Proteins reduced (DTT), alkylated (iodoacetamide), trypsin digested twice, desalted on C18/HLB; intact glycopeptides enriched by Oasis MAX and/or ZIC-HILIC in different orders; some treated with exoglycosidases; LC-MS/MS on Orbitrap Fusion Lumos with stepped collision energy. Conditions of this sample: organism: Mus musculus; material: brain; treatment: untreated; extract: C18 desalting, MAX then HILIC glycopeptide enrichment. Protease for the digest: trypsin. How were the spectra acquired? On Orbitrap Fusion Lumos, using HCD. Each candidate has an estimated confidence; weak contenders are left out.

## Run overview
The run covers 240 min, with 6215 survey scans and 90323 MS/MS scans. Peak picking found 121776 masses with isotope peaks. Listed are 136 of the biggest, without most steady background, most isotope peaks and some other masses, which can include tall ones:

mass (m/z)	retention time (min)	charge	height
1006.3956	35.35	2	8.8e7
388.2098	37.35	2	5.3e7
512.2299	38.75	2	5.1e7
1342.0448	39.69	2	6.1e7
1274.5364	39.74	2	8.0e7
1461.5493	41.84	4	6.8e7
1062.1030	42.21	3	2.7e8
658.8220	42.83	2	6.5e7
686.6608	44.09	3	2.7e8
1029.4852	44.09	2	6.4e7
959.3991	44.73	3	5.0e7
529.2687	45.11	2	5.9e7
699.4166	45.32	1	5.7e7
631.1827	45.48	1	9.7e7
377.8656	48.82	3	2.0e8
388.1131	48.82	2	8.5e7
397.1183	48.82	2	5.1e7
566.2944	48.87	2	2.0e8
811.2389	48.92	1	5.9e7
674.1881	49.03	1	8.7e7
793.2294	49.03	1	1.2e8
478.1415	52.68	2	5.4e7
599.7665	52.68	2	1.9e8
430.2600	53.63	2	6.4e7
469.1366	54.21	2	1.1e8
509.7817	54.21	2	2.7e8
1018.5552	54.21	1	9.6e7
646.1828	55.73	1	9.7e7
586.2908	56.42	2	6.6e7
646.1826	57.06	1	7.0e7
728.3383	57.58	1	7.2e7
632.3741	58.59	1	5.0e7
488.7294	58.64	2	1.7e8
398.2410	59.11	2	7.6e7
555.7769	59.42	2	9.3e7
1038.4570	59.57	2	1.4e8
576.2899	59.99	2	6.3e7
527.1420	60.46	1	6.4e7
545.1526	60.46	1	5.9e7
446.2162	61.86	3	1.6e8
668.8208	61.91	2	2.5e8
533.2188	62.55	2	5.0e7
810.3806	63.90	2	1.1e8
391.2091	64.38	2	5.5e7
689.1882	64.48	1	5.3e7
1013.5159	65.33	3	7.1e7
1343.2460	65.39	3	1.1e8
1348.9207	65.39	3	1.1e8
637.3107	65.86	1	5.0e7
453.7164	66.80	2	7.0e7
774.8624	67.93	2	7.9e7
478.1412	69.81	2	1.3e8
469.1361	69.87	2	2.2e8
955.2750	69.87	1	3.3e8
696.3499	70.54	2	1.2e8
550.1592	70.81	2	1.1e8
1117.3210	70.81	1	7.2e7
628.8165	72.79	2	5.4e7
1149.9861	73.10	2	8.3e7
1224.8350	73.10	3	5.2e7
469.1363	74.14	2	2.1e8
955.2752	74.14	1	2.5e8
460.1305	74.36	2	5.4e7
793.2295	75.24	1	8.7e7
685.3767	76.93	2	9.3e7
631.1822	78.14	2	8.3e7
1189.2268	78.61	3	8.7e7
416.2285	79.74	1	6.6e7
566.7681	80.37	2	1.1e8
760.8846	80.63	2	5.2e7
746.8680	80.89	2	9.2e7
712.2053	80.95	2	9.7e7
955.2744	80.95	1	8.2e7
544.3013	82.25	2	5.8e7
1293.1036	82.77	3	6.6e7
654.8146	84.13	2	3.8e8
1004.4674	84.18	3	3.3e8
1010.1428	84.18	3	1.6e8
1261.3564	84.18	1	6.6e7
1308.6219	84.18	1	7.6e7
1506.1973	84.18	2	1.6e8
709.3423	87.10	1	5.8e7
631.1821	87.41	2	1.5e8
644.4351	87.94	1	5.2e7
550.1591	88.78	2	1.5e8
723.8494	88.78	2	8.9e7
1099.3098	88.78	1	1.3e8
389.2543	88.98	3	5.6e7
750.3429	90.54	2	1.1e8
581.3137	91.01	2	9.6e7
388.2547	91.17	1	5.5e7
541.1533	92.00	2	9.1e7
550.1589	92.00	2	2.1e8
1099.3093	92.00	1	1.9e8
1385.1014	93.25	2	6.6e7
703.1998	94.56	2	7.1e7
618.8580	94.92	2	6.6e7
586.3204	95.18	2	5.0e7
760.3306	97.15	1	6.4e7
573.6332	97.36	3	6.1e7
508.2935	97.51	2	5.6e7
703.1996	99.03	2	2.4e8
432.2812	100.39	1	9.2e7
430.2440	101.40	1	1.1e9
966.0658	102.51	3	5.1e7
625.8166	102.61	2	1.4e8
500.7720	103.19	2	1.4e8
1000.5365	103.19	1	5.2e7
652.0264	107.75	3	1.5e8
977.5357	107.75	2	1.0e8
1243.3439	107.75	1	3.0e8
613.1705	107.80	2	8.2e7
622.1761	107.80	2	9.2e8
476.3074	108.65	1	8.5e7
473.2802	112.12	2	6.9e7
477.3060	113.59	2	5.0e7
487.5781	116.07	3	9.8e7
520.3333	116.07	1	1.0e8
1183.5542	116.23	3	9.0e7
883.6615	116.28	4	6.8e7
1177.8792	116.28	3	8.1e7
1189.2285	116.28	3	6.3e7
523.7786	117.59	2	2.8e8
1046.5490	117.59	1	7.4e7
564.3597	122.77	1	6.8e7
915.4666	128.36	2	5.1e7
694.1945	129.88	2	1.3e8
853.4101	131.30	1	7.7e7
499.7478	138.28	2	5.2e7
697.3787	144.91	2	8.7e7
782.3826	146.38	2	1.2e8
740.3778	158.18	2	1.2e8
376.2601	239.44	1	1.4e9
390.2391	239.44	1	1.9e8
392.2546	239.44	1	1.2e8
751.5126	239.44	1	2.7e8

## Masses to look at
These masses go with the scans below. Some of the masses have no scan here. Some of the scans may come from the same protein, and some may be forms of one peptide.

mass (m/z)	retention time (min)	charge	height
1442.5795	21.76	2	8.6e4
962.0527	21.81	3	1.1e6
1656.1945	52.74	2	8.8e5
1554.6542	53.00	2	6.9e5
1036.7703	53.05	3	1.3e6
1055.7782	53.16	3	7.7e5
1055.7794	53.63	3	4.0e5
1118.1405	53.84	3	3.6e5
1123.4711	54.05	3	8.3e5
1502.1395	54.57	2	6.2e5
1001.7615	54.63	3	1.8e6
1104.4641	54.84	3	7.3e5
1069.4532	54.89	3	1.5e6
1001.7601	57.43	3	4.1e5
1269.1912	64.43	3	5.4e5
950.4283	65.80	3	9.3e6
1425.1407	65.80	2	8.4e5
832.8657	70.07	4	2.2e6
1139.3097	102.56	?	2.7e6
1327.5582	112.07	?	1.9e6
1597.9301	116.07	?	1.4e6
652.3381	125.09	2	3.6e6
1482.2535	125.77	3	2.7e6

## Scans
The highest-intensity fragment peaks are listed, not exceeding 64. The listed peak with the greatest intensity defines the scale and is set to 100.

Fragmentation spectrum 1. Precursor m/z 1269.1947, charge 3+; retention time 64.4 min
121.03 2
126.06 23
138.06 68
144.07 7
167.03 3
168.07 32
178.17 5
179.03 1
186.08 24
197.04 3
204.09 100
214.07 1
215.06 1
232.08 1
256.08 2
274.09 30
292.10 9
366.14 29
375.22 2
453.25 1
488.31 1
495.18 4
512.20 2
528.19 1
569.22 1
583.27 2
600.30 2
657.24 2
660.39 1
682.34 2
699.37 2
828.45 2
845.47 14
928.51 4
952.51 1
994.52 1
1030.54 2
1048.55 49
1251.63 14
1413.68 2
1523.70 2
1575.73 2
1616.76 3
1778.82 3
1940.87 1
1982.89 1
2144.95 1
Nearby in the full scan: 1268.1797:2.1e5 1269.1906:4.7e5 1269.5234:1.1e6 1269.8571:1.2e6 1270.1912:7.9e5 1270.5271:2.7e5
Leading candidate: ANATIEVK with an N-glycan of about 2960 Da, composition not settled (90%)
Protein: Neuroplastin (Nptn, P97300)
Assigned peaks: oxonium HexNAc fragment at 138.06, oxonium HexNAc fragment at 144.07, oxonium HexNAc-2H2O at 168.07, oxonium HexNAc-H2O at 186.08, oxonium HexNAc at 204.09, oxonium NeuAc-H2O at 274.09, oxonium NeuAc at 292.10, oxonium HexHexNAc at 366.14, y3 at 375.22, b5-H2O at 453.25, y4 at 488.31, oxonium HexHexNAcFuc at 512.20, oxonium Hex2HexNAc at 528.19, b6-NH3 at 583.27, b6 at 600.30, oxonium HexHexNAcNeuAc at 657.24, y6 at 660.39, b7-NH3 at 682.34, b7 at 699.37, Y0 at 845.47, Y1 at 1048.55, Y2 at 1251.63, Y3 at 1413.68, Y4 at 1575.73

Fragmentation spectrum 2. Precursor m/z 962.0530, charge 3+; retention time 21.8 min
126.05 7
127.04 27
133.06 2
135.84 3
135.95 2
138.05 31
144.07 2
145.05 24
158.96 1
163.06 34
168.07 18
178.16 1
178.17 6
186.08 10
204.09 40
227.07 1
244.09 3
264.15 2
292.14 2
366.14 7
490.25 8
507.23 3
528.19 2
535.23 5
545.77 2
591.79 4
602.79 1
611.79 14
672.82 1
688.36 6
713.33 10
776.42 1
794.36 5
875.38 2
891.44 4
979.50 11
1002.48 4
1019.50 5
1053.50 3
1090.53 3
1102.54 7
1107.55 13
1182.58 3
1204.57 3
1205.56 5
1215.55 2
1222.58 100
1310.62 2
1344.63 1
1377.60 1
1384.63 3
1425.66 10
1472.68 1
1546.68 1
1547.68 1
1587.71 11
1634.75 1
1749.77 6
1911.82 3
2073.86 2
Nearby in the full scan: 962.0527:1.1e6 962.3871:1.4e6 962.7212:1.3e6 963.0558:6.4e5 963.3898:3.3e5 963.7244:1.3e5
Leading candidate: DQPGHPVN(HexNAc2Hex9)R (90%)
Protein: 2-hydroxyacylsphingosine 1-beta-galactosyltransferase (Ugt8, Q64676)
Assigned peaks: oxonium HexNAc fragment at 138.05, oxonium HexNAc fragment at 144.07, oxonium HexNAc-2H2O at 168.07, oxonium HexNAc-H2O at 186.08, oxonium HexNAc at 204.09, b2-NH3 at 227.07, b2 at 244.09, int PGH at 292.14, oxonium HexHexNAc at 366.14, a5 at 507.23, oxonium Hex2HexNAc at 528.19, b5 at 535.23, Y1²⁺ at 611.79, b7-H2O at 713.33, y7 at 776.42, Y3²⁺ at 794.36, Y4²⁺ at 875.38, Y0 at 1019.50, Y1 at 1222.58, Y2 at 1425.66, Y3 at 1587.71, Y4 at 1749.77, Y5 at 1911.82

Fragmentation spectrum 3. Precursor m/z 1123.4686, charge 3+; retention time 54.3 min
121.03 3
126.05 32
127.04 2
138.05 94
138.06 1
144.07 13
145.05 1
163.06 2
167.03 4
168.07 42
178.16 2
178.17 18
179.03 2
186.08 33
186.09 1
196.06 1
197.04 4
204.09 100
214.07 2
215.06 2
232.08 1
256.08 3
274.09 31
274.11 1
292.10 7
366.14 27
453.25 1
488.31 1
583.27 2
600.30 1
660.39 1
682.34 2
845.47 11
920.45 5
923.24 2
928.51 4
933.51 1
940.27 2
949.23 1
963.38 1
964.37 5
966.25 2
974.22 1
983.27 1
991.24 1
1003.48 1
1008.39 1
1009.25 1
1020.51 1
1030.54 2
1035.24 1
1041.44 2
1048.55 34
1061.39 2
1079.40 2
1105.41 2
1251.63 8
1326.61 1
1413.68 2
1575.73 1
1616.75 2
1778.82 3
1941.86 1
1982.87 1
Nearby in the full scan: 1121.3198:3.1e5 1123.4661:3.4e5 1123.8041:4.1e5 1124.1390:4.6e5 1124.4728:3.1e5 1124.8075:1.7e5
Leading candidate: AN(HexNAc7Hex5NeuAc1)ATIEVK (90%)
Protein: Neuroplastin (Nptn, P97300)
Assigned peaks: oxonium HexNAc fragment at 138.05, oxonium HexNAc fragment at 144.07, oxonium HexNAc-2H2O at 168.07, oxonium HexNAc-H2O at 186.08, b2 at 186.09, oxonium HexNAc at 204.09, oxonium NeuAc-H2O at 274.09, oxonium NeuAc at 292.10, oxonium HexHexNAc at 366.14, b5-H2O at 453.25, y4 at 488.31, b6-NH3 at 583.27, b6 at 600.30, y6 at 660.39, b7-NH3 at 682.34, Y0 at 845.47, Y1 at 1048.55, Y2 at 1251.63, Y3 at 1413.68, Y4 at 1575.73

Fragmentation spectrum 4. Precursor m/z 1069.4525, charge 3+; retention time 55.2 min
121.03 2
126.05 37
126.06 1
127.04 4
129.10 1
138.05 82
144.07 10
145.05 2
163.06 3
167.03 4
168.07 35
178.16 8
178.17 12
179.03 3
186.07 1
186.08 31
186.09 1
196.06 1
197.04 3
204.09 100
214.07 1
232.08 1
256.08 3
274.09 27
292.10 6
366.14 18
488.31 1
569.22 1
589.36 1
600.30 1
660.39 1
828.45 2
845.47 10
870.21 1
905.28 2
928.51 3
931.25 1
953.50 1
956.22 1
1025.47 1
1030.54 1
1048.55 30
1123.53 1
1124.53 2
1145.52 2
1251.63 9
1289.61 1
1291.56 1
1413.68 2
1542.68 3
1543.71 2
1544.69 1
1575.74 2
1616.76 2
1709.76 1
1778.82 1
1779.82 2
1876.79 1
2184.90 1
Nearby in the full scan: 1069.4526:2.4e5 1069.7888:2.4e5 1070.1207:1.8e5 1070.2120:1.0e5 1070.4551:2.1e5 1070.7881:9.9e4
Leading candidate: AN(HexNAc7Hex4NeuAc1)ATIEVK (90%)
Protein: Neuroplastin (Nptn, P97300)
Assigned peaks: y1-H2O at 129.10, oxonium HexNAc fragment at 138.05, oxonium HexNAc fragment at 144.07, oxonium HexNAc-2H2O at 168.07, oxonium HexNAc-H2O at 186.08, b2 at 186.09, oxonium HexNAc at 204.09, oxonium NeuAc-H2O at 274.09, oxonium NeuAc at 292.10, oxonium HexHexNAc at 366.14, y4 at 488.31, y5 at 589.36, b6 at 600.30, y6 at 660.39, Y0 at 845.47, Y1 at 1048.55, Y2 at 1251.63, Y3 at 1413.68, Y4 at 1575.74

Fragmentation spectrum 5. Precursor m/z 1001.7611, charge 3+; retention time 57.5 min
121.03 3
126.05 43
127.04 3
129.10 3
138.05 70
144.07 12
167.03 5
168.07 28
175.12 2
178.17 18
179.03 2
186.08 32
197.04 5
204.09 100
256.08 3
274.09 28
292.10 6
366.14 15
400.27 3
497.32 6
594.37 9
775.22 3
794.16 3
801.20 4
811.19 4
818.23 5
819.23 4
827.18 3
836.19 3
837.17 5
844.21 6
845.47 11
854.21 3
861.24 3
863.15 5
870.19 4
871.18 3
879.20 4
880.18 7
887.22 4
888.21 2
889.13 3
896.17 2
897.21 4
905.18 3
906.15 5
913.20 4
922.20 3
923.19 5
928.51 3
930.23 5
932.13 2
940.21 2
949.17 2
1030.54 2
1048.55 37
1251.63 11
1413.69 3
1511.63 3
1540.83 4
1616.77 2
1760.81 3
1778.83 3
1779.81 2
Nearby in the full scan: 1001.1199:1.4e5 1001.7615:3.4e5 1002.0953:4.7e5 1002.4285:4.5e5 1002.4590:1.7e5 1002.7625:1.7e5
Leading candidate: unknown

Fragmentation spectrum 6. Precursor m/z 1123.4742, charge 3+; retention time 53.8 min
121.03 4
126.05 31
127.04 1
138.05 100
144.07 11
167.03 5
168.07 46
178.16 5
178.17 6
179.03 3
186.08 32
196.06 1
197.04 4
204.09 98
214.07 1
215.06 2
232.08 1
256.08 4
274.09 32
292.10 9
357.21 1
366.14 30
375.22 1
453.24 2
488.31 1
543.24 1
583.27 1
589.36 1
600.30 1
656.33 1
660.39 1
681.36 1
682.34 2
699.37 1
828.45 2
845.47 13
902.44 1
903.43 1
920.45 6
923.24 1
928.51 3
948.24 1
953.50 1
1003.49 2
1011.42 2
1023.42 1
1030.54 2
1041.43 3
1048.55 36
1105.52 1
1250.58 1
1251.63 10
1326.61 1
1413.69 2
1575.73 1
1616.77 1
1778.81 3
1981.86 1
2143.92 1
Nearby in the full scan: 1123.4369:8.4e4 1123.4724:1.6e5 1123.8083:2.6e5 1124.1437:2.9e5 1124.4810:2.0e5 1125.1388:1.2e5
Leading candidate: AN(HexNAc7Hex5NeuAc1)ATIEVK (90%)
Protein: Neuroplastin (Nptn, P97300)
Assigned peaks: oxonium HexNAc fragment at 138.05, oxonium HexNAc fragment at 144.07, oxonium HexNAc-2H2O at 168.07, oxonium HexNAc-H2O at 186.08, oxonium HexNAc at 204.09, oxonium NeuAc-H2O at 274.09, oxonium NeuAc at 292.10, y3-H2O at 357.21, oxonium HexHexNAc at 366.14, y3 at 375.22, b5-H2O at 453.24, y4 at 488.31, b6-NH3 at 583.27, y5 at 589.36, b6 at 600.30, y6 at 660.39, b7-H2O at 681.36, b7-NH3 at 682.34, b7 at 699.37, Y0 at 845.47, Y1 at 1048.55, Y2 at 1251.63, Y3 at 1413.69, Y4 at 1575.73

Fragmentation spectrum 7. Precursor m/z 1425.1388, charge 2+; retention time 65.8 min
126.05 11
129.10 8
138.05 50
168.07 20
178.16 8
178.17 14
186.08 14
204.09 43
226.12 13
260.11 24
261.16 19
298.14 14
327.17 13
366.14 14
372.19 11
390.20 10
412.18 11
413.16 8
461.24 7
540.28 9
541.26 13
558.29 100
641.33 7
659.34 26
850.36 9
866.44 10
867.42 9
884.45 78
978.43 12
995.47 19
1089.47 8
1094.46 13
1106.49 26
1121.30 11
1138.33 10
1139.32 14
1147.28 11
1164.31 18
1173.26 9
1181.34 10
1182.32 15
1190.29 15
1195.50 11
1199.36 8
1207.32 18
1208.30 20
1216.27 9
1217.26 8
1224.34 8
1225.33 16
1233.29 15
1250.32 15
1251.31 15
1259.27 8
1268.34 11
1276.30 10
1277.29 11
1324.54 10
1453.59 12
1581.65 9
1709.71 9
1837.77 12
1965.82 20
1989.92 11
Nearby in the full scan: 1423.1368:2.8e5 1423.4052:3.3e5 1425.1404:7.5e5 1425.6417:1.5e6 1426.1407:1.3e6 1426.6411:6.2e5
Leading candidate: MQVDQEEPHTEEQQQQPQTPAENK (99%)
Protein: Heat shock 70 kDa protein 4 (Hspa4, Q61316)
Assigned peaks: y1-H2O at 129.10, int QP at 226.12, b2 at 260.11, y2 at 261.16, int PAE at 298.14, int PQT at 327.17, y3-H2O at 372.19, y3 at 390.20, int PAEN at 412.18, y4 at 461.24, y5-H2O at 540.28, y5-NH3 at 541.26, y5 at 558.29, y6-H2O at 641.33, y6 at 659.34, y8-H2O at 866.44, y8-NH3 at 867.42, y8 at 884.45, y17²⁺ at 995.47, b9 at 1094.46, b10 at 1195.50, b11 at 1324.54, b12 at 1453.59, b13 at 1581.65, b14 at 1709.71, b15 at 1837.77, b16 at 1965.82, y17 at 1989.92

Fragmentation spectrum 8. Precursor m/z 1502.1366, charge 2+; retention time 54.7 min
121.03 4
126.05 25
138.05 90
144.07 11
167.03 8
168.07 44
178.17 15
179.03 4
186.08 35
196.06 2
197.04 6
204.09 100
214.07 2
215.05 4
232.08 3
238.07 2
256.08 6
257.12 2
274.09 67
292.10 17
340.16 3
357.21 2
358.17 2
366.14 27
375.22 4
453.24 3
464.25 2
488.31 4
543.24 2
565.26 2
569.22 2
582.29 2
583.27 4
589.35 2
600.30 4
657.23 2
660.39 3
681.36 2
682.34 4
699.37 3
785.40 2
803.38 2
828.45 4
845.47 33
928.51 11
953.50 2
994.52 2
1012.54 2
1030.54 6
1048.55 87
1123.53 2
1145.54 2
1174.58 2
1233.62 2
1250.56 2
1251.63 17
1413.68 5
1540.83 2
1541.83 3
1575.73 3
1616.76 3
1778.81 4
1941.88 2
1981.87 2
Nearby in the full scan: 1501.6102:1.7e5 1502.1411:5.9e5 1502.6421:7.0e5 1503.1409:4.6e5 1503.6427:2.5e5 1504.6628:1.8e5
Leading candidate: AN(HexNAc6Hex4NeuAc1)ATIEVK (90%)
Protein: Neuroplastin (Nptn, P97300)
Assigned peaks: oxonium HexNAc fragment at 138.05, oxonium HexNAc fragment at 144.07, oxonium HexNAc-2H2O at 168.07, oxonium HexNAc-H2O at 186.08, oxonium HexNAc at 204.09, b3 at 257.12, oxonium NeuAc-H2O at 274.09, oxonium NeuAc at 292.10, b4-H2O at 340.16, y3-H2O at 357.21, b4 at 358.17, oxonium HexHexNAc at 366.14, y3 at 375.22, b5-H2O at 453.24, y4 at 488.31, b6-H2O at 582.29, b6-NH3 at 583.27, y5 at 589.35, b6 at 600.30, oxonium HexHexNAcNeuAc at 657.23, y6 at 660.39, b7-H2O at 681.36, b7-NH3 at 682.34, b7 at 699.37, Y0 at 845.47, Y1 at 1048.55, Y2 at 1251.63, Y3 at 1413.68, Y4 at 1575.73

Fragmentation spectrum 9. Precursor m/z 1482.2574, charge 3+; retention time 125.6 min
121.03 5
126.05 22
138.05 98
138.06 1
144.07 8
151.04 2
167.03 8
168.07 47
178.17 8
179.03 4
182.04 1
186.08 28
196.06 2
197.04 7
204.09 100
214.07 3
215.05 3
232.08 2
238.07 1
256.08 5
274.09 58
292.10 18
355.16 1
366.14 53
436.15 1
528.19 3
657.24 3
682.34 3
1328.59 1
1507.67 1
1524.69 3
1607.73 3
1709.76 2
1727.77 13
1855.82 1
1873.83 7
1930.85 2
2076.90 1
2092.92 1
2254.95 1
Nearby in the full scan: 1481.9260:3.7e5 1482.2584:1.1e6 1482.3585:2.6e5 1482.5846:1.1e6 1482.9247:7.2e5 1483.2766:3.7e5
Leading candidate: unassigned

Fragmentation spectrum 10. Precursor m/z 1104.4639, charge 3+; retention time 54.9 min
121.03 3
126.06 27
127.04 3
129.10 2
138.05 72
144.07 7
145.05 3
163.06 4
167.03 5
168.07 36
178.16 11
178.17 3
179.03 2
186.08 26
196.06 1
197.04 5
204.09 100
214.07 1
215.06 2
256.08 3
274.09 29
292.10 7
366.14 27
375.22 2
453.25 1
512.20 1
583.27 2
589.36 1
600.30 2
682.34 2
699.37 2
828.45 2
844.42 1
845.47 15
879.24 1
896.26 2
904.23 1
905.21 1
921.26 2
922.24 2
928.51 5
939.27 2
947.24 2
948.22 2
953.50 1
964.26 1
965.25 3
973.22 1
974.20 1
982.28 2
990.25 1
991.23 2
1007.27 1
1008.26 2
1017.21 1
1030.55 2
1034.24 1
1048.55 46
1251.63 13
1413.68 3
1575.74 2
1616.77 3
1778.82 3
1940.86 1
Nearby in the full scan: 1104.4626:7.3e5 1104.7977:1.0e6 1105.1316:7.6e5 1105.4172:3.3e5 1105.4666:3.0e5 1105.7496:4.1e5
Leading candidate: AN(HexNAc6Hex5Fuc1NeuAc1)ATIEVK (90%)
Protein: Neuroplastin (Nptn, P97300)
Assigned peaks: y1-H2O at 129.10, oxonium HexNAc fragment at 138.05, oxonium HexNAc fragment at 144.07, oxonium HexNAc-2H2O at 168.07, oxonium HexNAc-H2O at 186.08, oxonium HexNAc at 204.09, oxonium NeuAc-H2O at 274.09, oxonium NeuAc at 292.10, oxonium HexHexNAc at 366.14, y3 at 375.22, b5-H2O at 453.25, oxonium HexHexNAcFuc at 512.20, b6-NH3 at 583.27, y5 at 589.36, b6 at 600.30, b7-NH3 at 682.34, b7 at 699.37, Y0 at 845.47, Y1 at 1048.55, Y2 at 1251.63, Y3 at 1413.68, Y4 at 1575.74

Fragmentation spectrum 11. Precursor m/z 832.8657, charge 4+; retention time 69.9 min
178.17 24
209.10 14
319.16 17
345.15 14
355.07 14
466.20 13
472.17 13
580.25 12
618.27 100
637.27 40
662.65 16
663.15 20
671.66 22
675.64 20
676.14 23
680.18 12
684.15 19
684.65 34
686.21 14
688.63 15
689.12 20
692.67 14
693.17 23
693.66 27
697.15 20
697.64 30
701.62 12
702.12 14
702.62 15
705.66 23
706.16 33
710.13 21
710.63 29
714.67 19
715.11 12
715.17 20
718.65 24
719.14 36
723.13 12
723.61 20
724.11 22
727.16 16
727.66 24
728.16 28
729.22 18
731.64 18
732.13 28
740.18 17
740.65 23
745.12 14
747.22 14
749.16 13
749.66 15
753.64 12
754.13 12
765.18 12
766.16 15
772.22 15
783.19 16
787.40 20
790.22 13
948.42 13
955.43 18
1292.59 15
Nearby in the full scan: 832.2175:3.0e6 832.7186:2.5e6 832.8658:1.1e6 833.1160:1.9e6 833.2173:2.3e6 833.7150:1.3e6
Leading candidate: HAEQNGPVDGQGDNPGSQAAEHGADTAVPSDGDK (60%) or something unlisted (40%)
Protein: Heat shock 70 kDa protein 4 (Hspa4, Q61316), if the peptide is right
Assigned peaks: b2 at 209.10, y3 at 319.16, b4 at 466.20, b5 at 580.25, y6 at 618.27, b6 at 637.27, b9 at 948.42, y20²⁺ at 955.43

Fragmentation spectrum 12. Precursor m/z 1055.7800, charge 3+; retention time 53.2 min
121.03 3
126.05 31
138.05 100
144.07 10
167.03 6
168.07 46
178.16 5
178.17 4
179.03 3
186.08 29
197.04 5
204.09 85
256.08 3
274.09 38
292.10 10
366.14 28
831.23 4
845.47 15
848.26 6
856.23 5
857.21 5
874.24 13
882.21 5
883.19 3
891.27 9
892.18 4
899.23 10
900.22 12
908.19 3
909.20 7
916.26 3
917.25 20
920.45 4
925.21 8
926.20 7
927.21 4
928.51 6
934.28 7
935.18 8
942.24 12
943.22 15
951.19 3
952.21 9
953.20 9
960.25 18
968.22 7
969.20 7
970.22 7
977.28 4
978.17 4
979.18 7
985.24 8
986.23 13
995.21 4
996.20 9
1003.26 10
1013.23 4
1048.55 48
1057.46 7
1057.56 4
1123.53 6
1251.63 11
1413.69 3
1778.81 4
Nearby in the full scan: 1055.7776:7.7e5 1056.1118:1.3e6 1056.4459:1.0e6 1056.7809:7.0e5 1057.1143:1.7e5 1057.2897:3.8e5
Leading candidate: no reliable match

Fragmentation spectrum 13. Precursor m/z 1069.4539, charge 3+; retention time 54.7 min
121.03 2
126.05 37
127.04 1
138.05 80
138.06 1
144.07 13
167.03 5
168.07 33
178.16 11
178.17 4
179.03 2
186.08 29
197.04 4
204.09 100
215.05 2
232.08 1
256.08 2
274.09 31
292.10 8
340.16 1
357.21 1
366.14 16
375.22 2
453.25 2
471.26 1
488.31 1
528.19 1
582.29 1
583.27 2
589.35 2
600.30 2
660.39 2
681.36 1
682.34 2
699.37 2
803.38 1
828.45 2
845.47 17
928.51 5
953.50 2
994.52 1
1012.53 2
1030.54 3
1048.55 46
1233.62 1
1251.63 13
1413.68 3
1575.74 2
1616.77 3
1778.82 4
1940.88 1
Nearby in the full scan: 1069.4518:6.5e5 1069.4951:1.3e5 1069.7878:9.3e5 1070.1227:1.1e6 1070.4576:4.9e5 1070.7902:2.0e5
Leading candidate: AN(HexNAc7Hex4NeuAc1)ATIEVK (90%)
Protein: Neuroplastin (Nptn, P97300)
Assigned peaks: oxonium HexNAc fragment at 138.05, oxonium HexNAc fragment at 144.07, oxonium HexNAc-2H2O at 168.07, oxonium HexNAc-H2O at 186.08, oxonium HexNAc at 204.09, oxonium NeuAc-H2O at 274.09, oxonium NeuAc at 292.10, b4-H2O at 340.16, y3-H2O at 357.21, oxonium HexHexNAc at 366.14, y3 at 375.22, b5-H2O at 453.25, b5 at 471.26, y4 at 488.31, oxonium Hex2HexNAc at 528.19, b6-H2O at 582.29, b6-NH3 at 583.27, y5 at 589.35, b6 at 600.30, y6 at 660.39, b7-H2O at 681.36, b7-NH3 at 682.34, b7 at 699.37, Y0 at 845.47, Y1 at 1048.55, Y2 at 1251.63, Y3 at 1413.68, Y4 at 1575.74

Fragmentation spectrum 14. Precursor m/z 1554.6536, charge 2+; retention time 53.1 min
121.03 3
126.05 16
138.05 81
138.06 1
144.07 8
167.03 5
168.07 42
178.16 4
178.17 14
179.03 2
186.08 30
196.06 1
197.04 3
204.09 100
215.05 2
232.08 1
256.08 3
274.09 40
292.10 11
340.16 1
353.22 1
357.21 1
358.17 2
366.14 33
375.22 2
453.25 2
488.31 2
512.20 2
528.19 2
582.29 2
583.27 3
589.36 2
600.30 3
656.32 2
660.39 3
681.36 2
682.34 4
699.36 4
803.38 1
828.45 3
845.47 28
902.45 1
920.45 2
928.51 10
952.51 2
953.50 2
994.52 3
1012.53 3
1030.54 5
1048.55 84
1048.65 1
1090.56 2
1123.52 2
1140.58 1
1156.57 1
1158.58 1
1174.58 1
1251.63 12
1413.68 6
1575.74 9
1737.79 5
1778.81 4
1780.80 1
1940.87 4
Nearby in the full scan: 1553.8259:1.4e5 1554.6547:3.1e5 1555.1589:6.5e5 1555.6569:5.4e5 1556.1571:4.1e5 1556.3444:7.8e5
Leading candidate: AN(HexNAc5Hex5Fuc1NeuAc1)ATIEVK (90%)
Protein: Neuroplastin (Nptn, P97300)
Assigned peaks: oxonium HexNAc fragment at 138.05, oxonium HexNAc fragment at 144.07, oxonium HexNAc-2H2O at 168.07, oxonium HexNAc-H2O at 186.08, oxonium HexNAc at 204.09, oxonium NeuAc-H2O at 274.09, oxonium NeuAc at 292.10, b4-H2O at 340.16, y3-H2O at 357.21, b4 at 358.17, oxonium HexHexNAc at 366.14, y3 at 375.22, b5-H2O at 453.25, y4 at 488.31, oxonium HexHexNAcFuc at 512.20, oxonium Hex2HexNAc at 528.19, b6-H2O at 582.29, b6-NH3 at 583.27, y5 at 589.36, b6 at 600.30, y6 at 660.39, b7-H2O at 681.36, b7-NH3 at 682.34, b7 at 699.36, Y0 at 845.47, Y1 at 1048.55, Y2 at 1251.63, Y3 at 1413.68, Y4 at 1575.74, Y5 at 1737.79

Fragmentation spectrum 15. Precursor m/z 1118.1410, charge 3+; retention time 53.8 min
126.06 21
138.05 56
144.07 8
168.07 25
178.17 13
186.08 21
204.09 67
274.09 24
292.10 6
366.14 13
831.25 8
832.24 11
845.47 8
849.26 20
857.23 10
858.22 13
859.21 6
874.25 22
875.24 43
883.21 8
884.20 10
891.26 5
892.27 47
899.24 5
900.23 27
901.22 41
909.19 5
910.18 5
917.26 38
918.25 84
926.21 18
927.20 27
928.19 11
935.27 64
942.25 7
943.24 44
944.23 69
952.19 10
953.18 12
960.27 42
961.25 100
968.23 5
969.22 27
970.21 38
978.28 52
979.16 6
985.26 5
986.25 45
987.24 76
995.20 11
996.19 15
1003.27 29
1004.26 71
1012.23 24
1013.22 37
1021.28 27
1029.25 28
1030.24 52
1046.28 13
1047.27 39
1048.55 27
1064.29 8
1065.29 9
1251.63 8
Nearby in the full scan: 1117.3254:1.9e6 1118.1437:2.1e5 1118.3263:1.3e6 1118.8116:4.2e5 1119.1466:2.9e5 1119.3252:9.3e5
Leading candidate: none found

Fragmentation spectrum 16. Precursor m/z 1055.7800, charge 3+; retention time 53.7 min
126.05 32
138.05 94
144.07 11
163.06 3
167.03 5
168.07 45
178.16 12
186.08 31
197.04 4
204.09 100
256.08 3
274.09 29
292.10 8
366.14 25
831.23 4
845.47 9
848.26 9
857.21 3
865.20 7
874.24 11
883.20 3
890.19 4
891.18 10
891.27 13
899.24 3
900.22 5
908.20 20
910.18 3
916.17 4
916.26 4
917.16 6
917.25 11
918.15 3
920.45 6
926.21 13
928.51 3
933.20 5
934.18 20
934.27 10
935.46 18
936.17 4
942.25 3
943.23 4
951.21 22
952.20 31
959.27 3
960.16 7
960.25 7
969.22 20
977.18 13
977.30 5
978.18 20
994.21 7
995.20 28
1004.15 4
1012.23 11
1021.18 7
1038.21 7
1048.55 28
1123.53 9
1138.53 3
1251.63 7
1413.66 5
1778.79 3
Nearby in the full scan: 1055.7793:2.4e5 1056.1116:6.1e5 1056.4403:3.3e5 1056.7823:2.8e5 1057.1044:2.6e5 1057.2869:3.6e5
Leading candidate: unassigned

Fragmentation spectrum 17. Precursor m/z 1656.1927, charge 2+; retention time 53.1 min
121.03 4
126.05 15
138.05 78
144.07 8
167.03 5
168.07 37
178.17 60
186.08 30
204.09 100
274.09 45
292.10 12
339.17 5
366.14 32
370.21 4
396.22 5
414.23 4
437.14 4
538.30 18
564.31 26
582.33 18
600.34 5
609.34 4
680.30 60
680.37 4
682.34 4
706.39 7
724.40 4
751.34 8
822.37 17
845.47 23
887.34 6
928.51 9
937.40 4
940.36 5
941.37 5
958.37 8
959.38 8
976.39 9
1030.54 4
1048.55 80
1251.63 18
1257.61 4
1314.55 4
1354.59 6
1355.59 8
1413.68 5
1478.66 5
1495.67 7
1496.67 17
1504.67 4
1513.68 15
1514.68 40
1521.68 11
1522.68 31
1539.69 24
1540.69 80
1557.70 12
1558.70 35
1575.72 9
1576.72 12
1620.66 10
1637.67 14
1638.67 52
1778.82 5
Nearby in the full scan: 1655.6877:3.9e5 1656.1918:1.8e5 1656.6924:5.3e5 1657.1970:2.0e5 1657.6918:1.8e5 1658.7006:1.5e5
Leading candidate: unidentified

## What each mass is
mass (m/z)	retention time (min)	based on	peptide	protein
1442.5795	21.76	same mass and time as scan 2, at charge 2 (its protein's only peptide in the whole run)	DQPGHPVN(HexNAc2Hex9)R	Ugt8 (rests on one peptide)
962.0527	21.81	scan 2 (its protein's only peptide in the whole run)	DQPGHPVN(HexNAc2Hex9)R	Ugt8 (rests on one peptide)
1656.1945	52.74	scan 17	unlabelled	-
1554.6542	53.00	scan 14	AN(HexNAc5Hex5Fuc1NeuAc1)ATIEVK	Nptn
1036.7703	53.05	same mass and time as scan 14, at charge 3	AN(HexNAc5Hex5Fuc1NeuAc1)ATIEVK	Nptn
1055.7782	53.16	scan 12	unlabelled	-
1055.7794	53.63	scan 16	unlabelled	-
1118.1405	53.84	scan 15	unlabelled	-
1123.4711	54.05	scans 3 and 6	AN(HexNAc7Hex5NeuAc1)ATIEVK	Nptn
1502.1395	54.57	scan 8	AN(HexNAc6Hex4NeuAc1)ATIEVK	Nptn
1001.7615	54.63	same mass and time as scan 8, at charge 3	AN(HexNAc6Hex4NeuAc1)ATIEVK	Nptn
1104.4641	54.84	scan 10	AN(HexNAc6Hex5Fuc1NeuAc1)ATIEVK	Nptn
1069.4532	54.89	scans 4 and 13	AN(HexNAc7Hex4NeuAc1)ATIEVK	Nptn
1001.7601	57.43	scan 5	unlabelled	-
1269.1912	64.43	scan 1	ANATIEVK carrying about 2960 Da of N-glycan of unsettled composition	Nptn
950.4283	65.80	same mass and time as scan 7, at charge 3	MQVDQEEPHTEEQQQQPQTPAENK	Hspa4
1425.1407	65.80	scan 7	MQVDQEEPHTEEQQQQPQTPAENK	Hspa4
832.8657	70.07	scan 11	HAEQNGPVDGQGDNPGSQAAEHGADTAVPSDGDK (uncertain)	Hspa4, if the peptide is right
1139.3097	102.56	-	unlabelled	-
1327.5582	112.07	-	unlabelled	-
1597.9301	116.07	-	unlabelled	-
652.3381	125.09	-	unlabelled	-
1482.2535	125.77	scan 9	unlabelled	-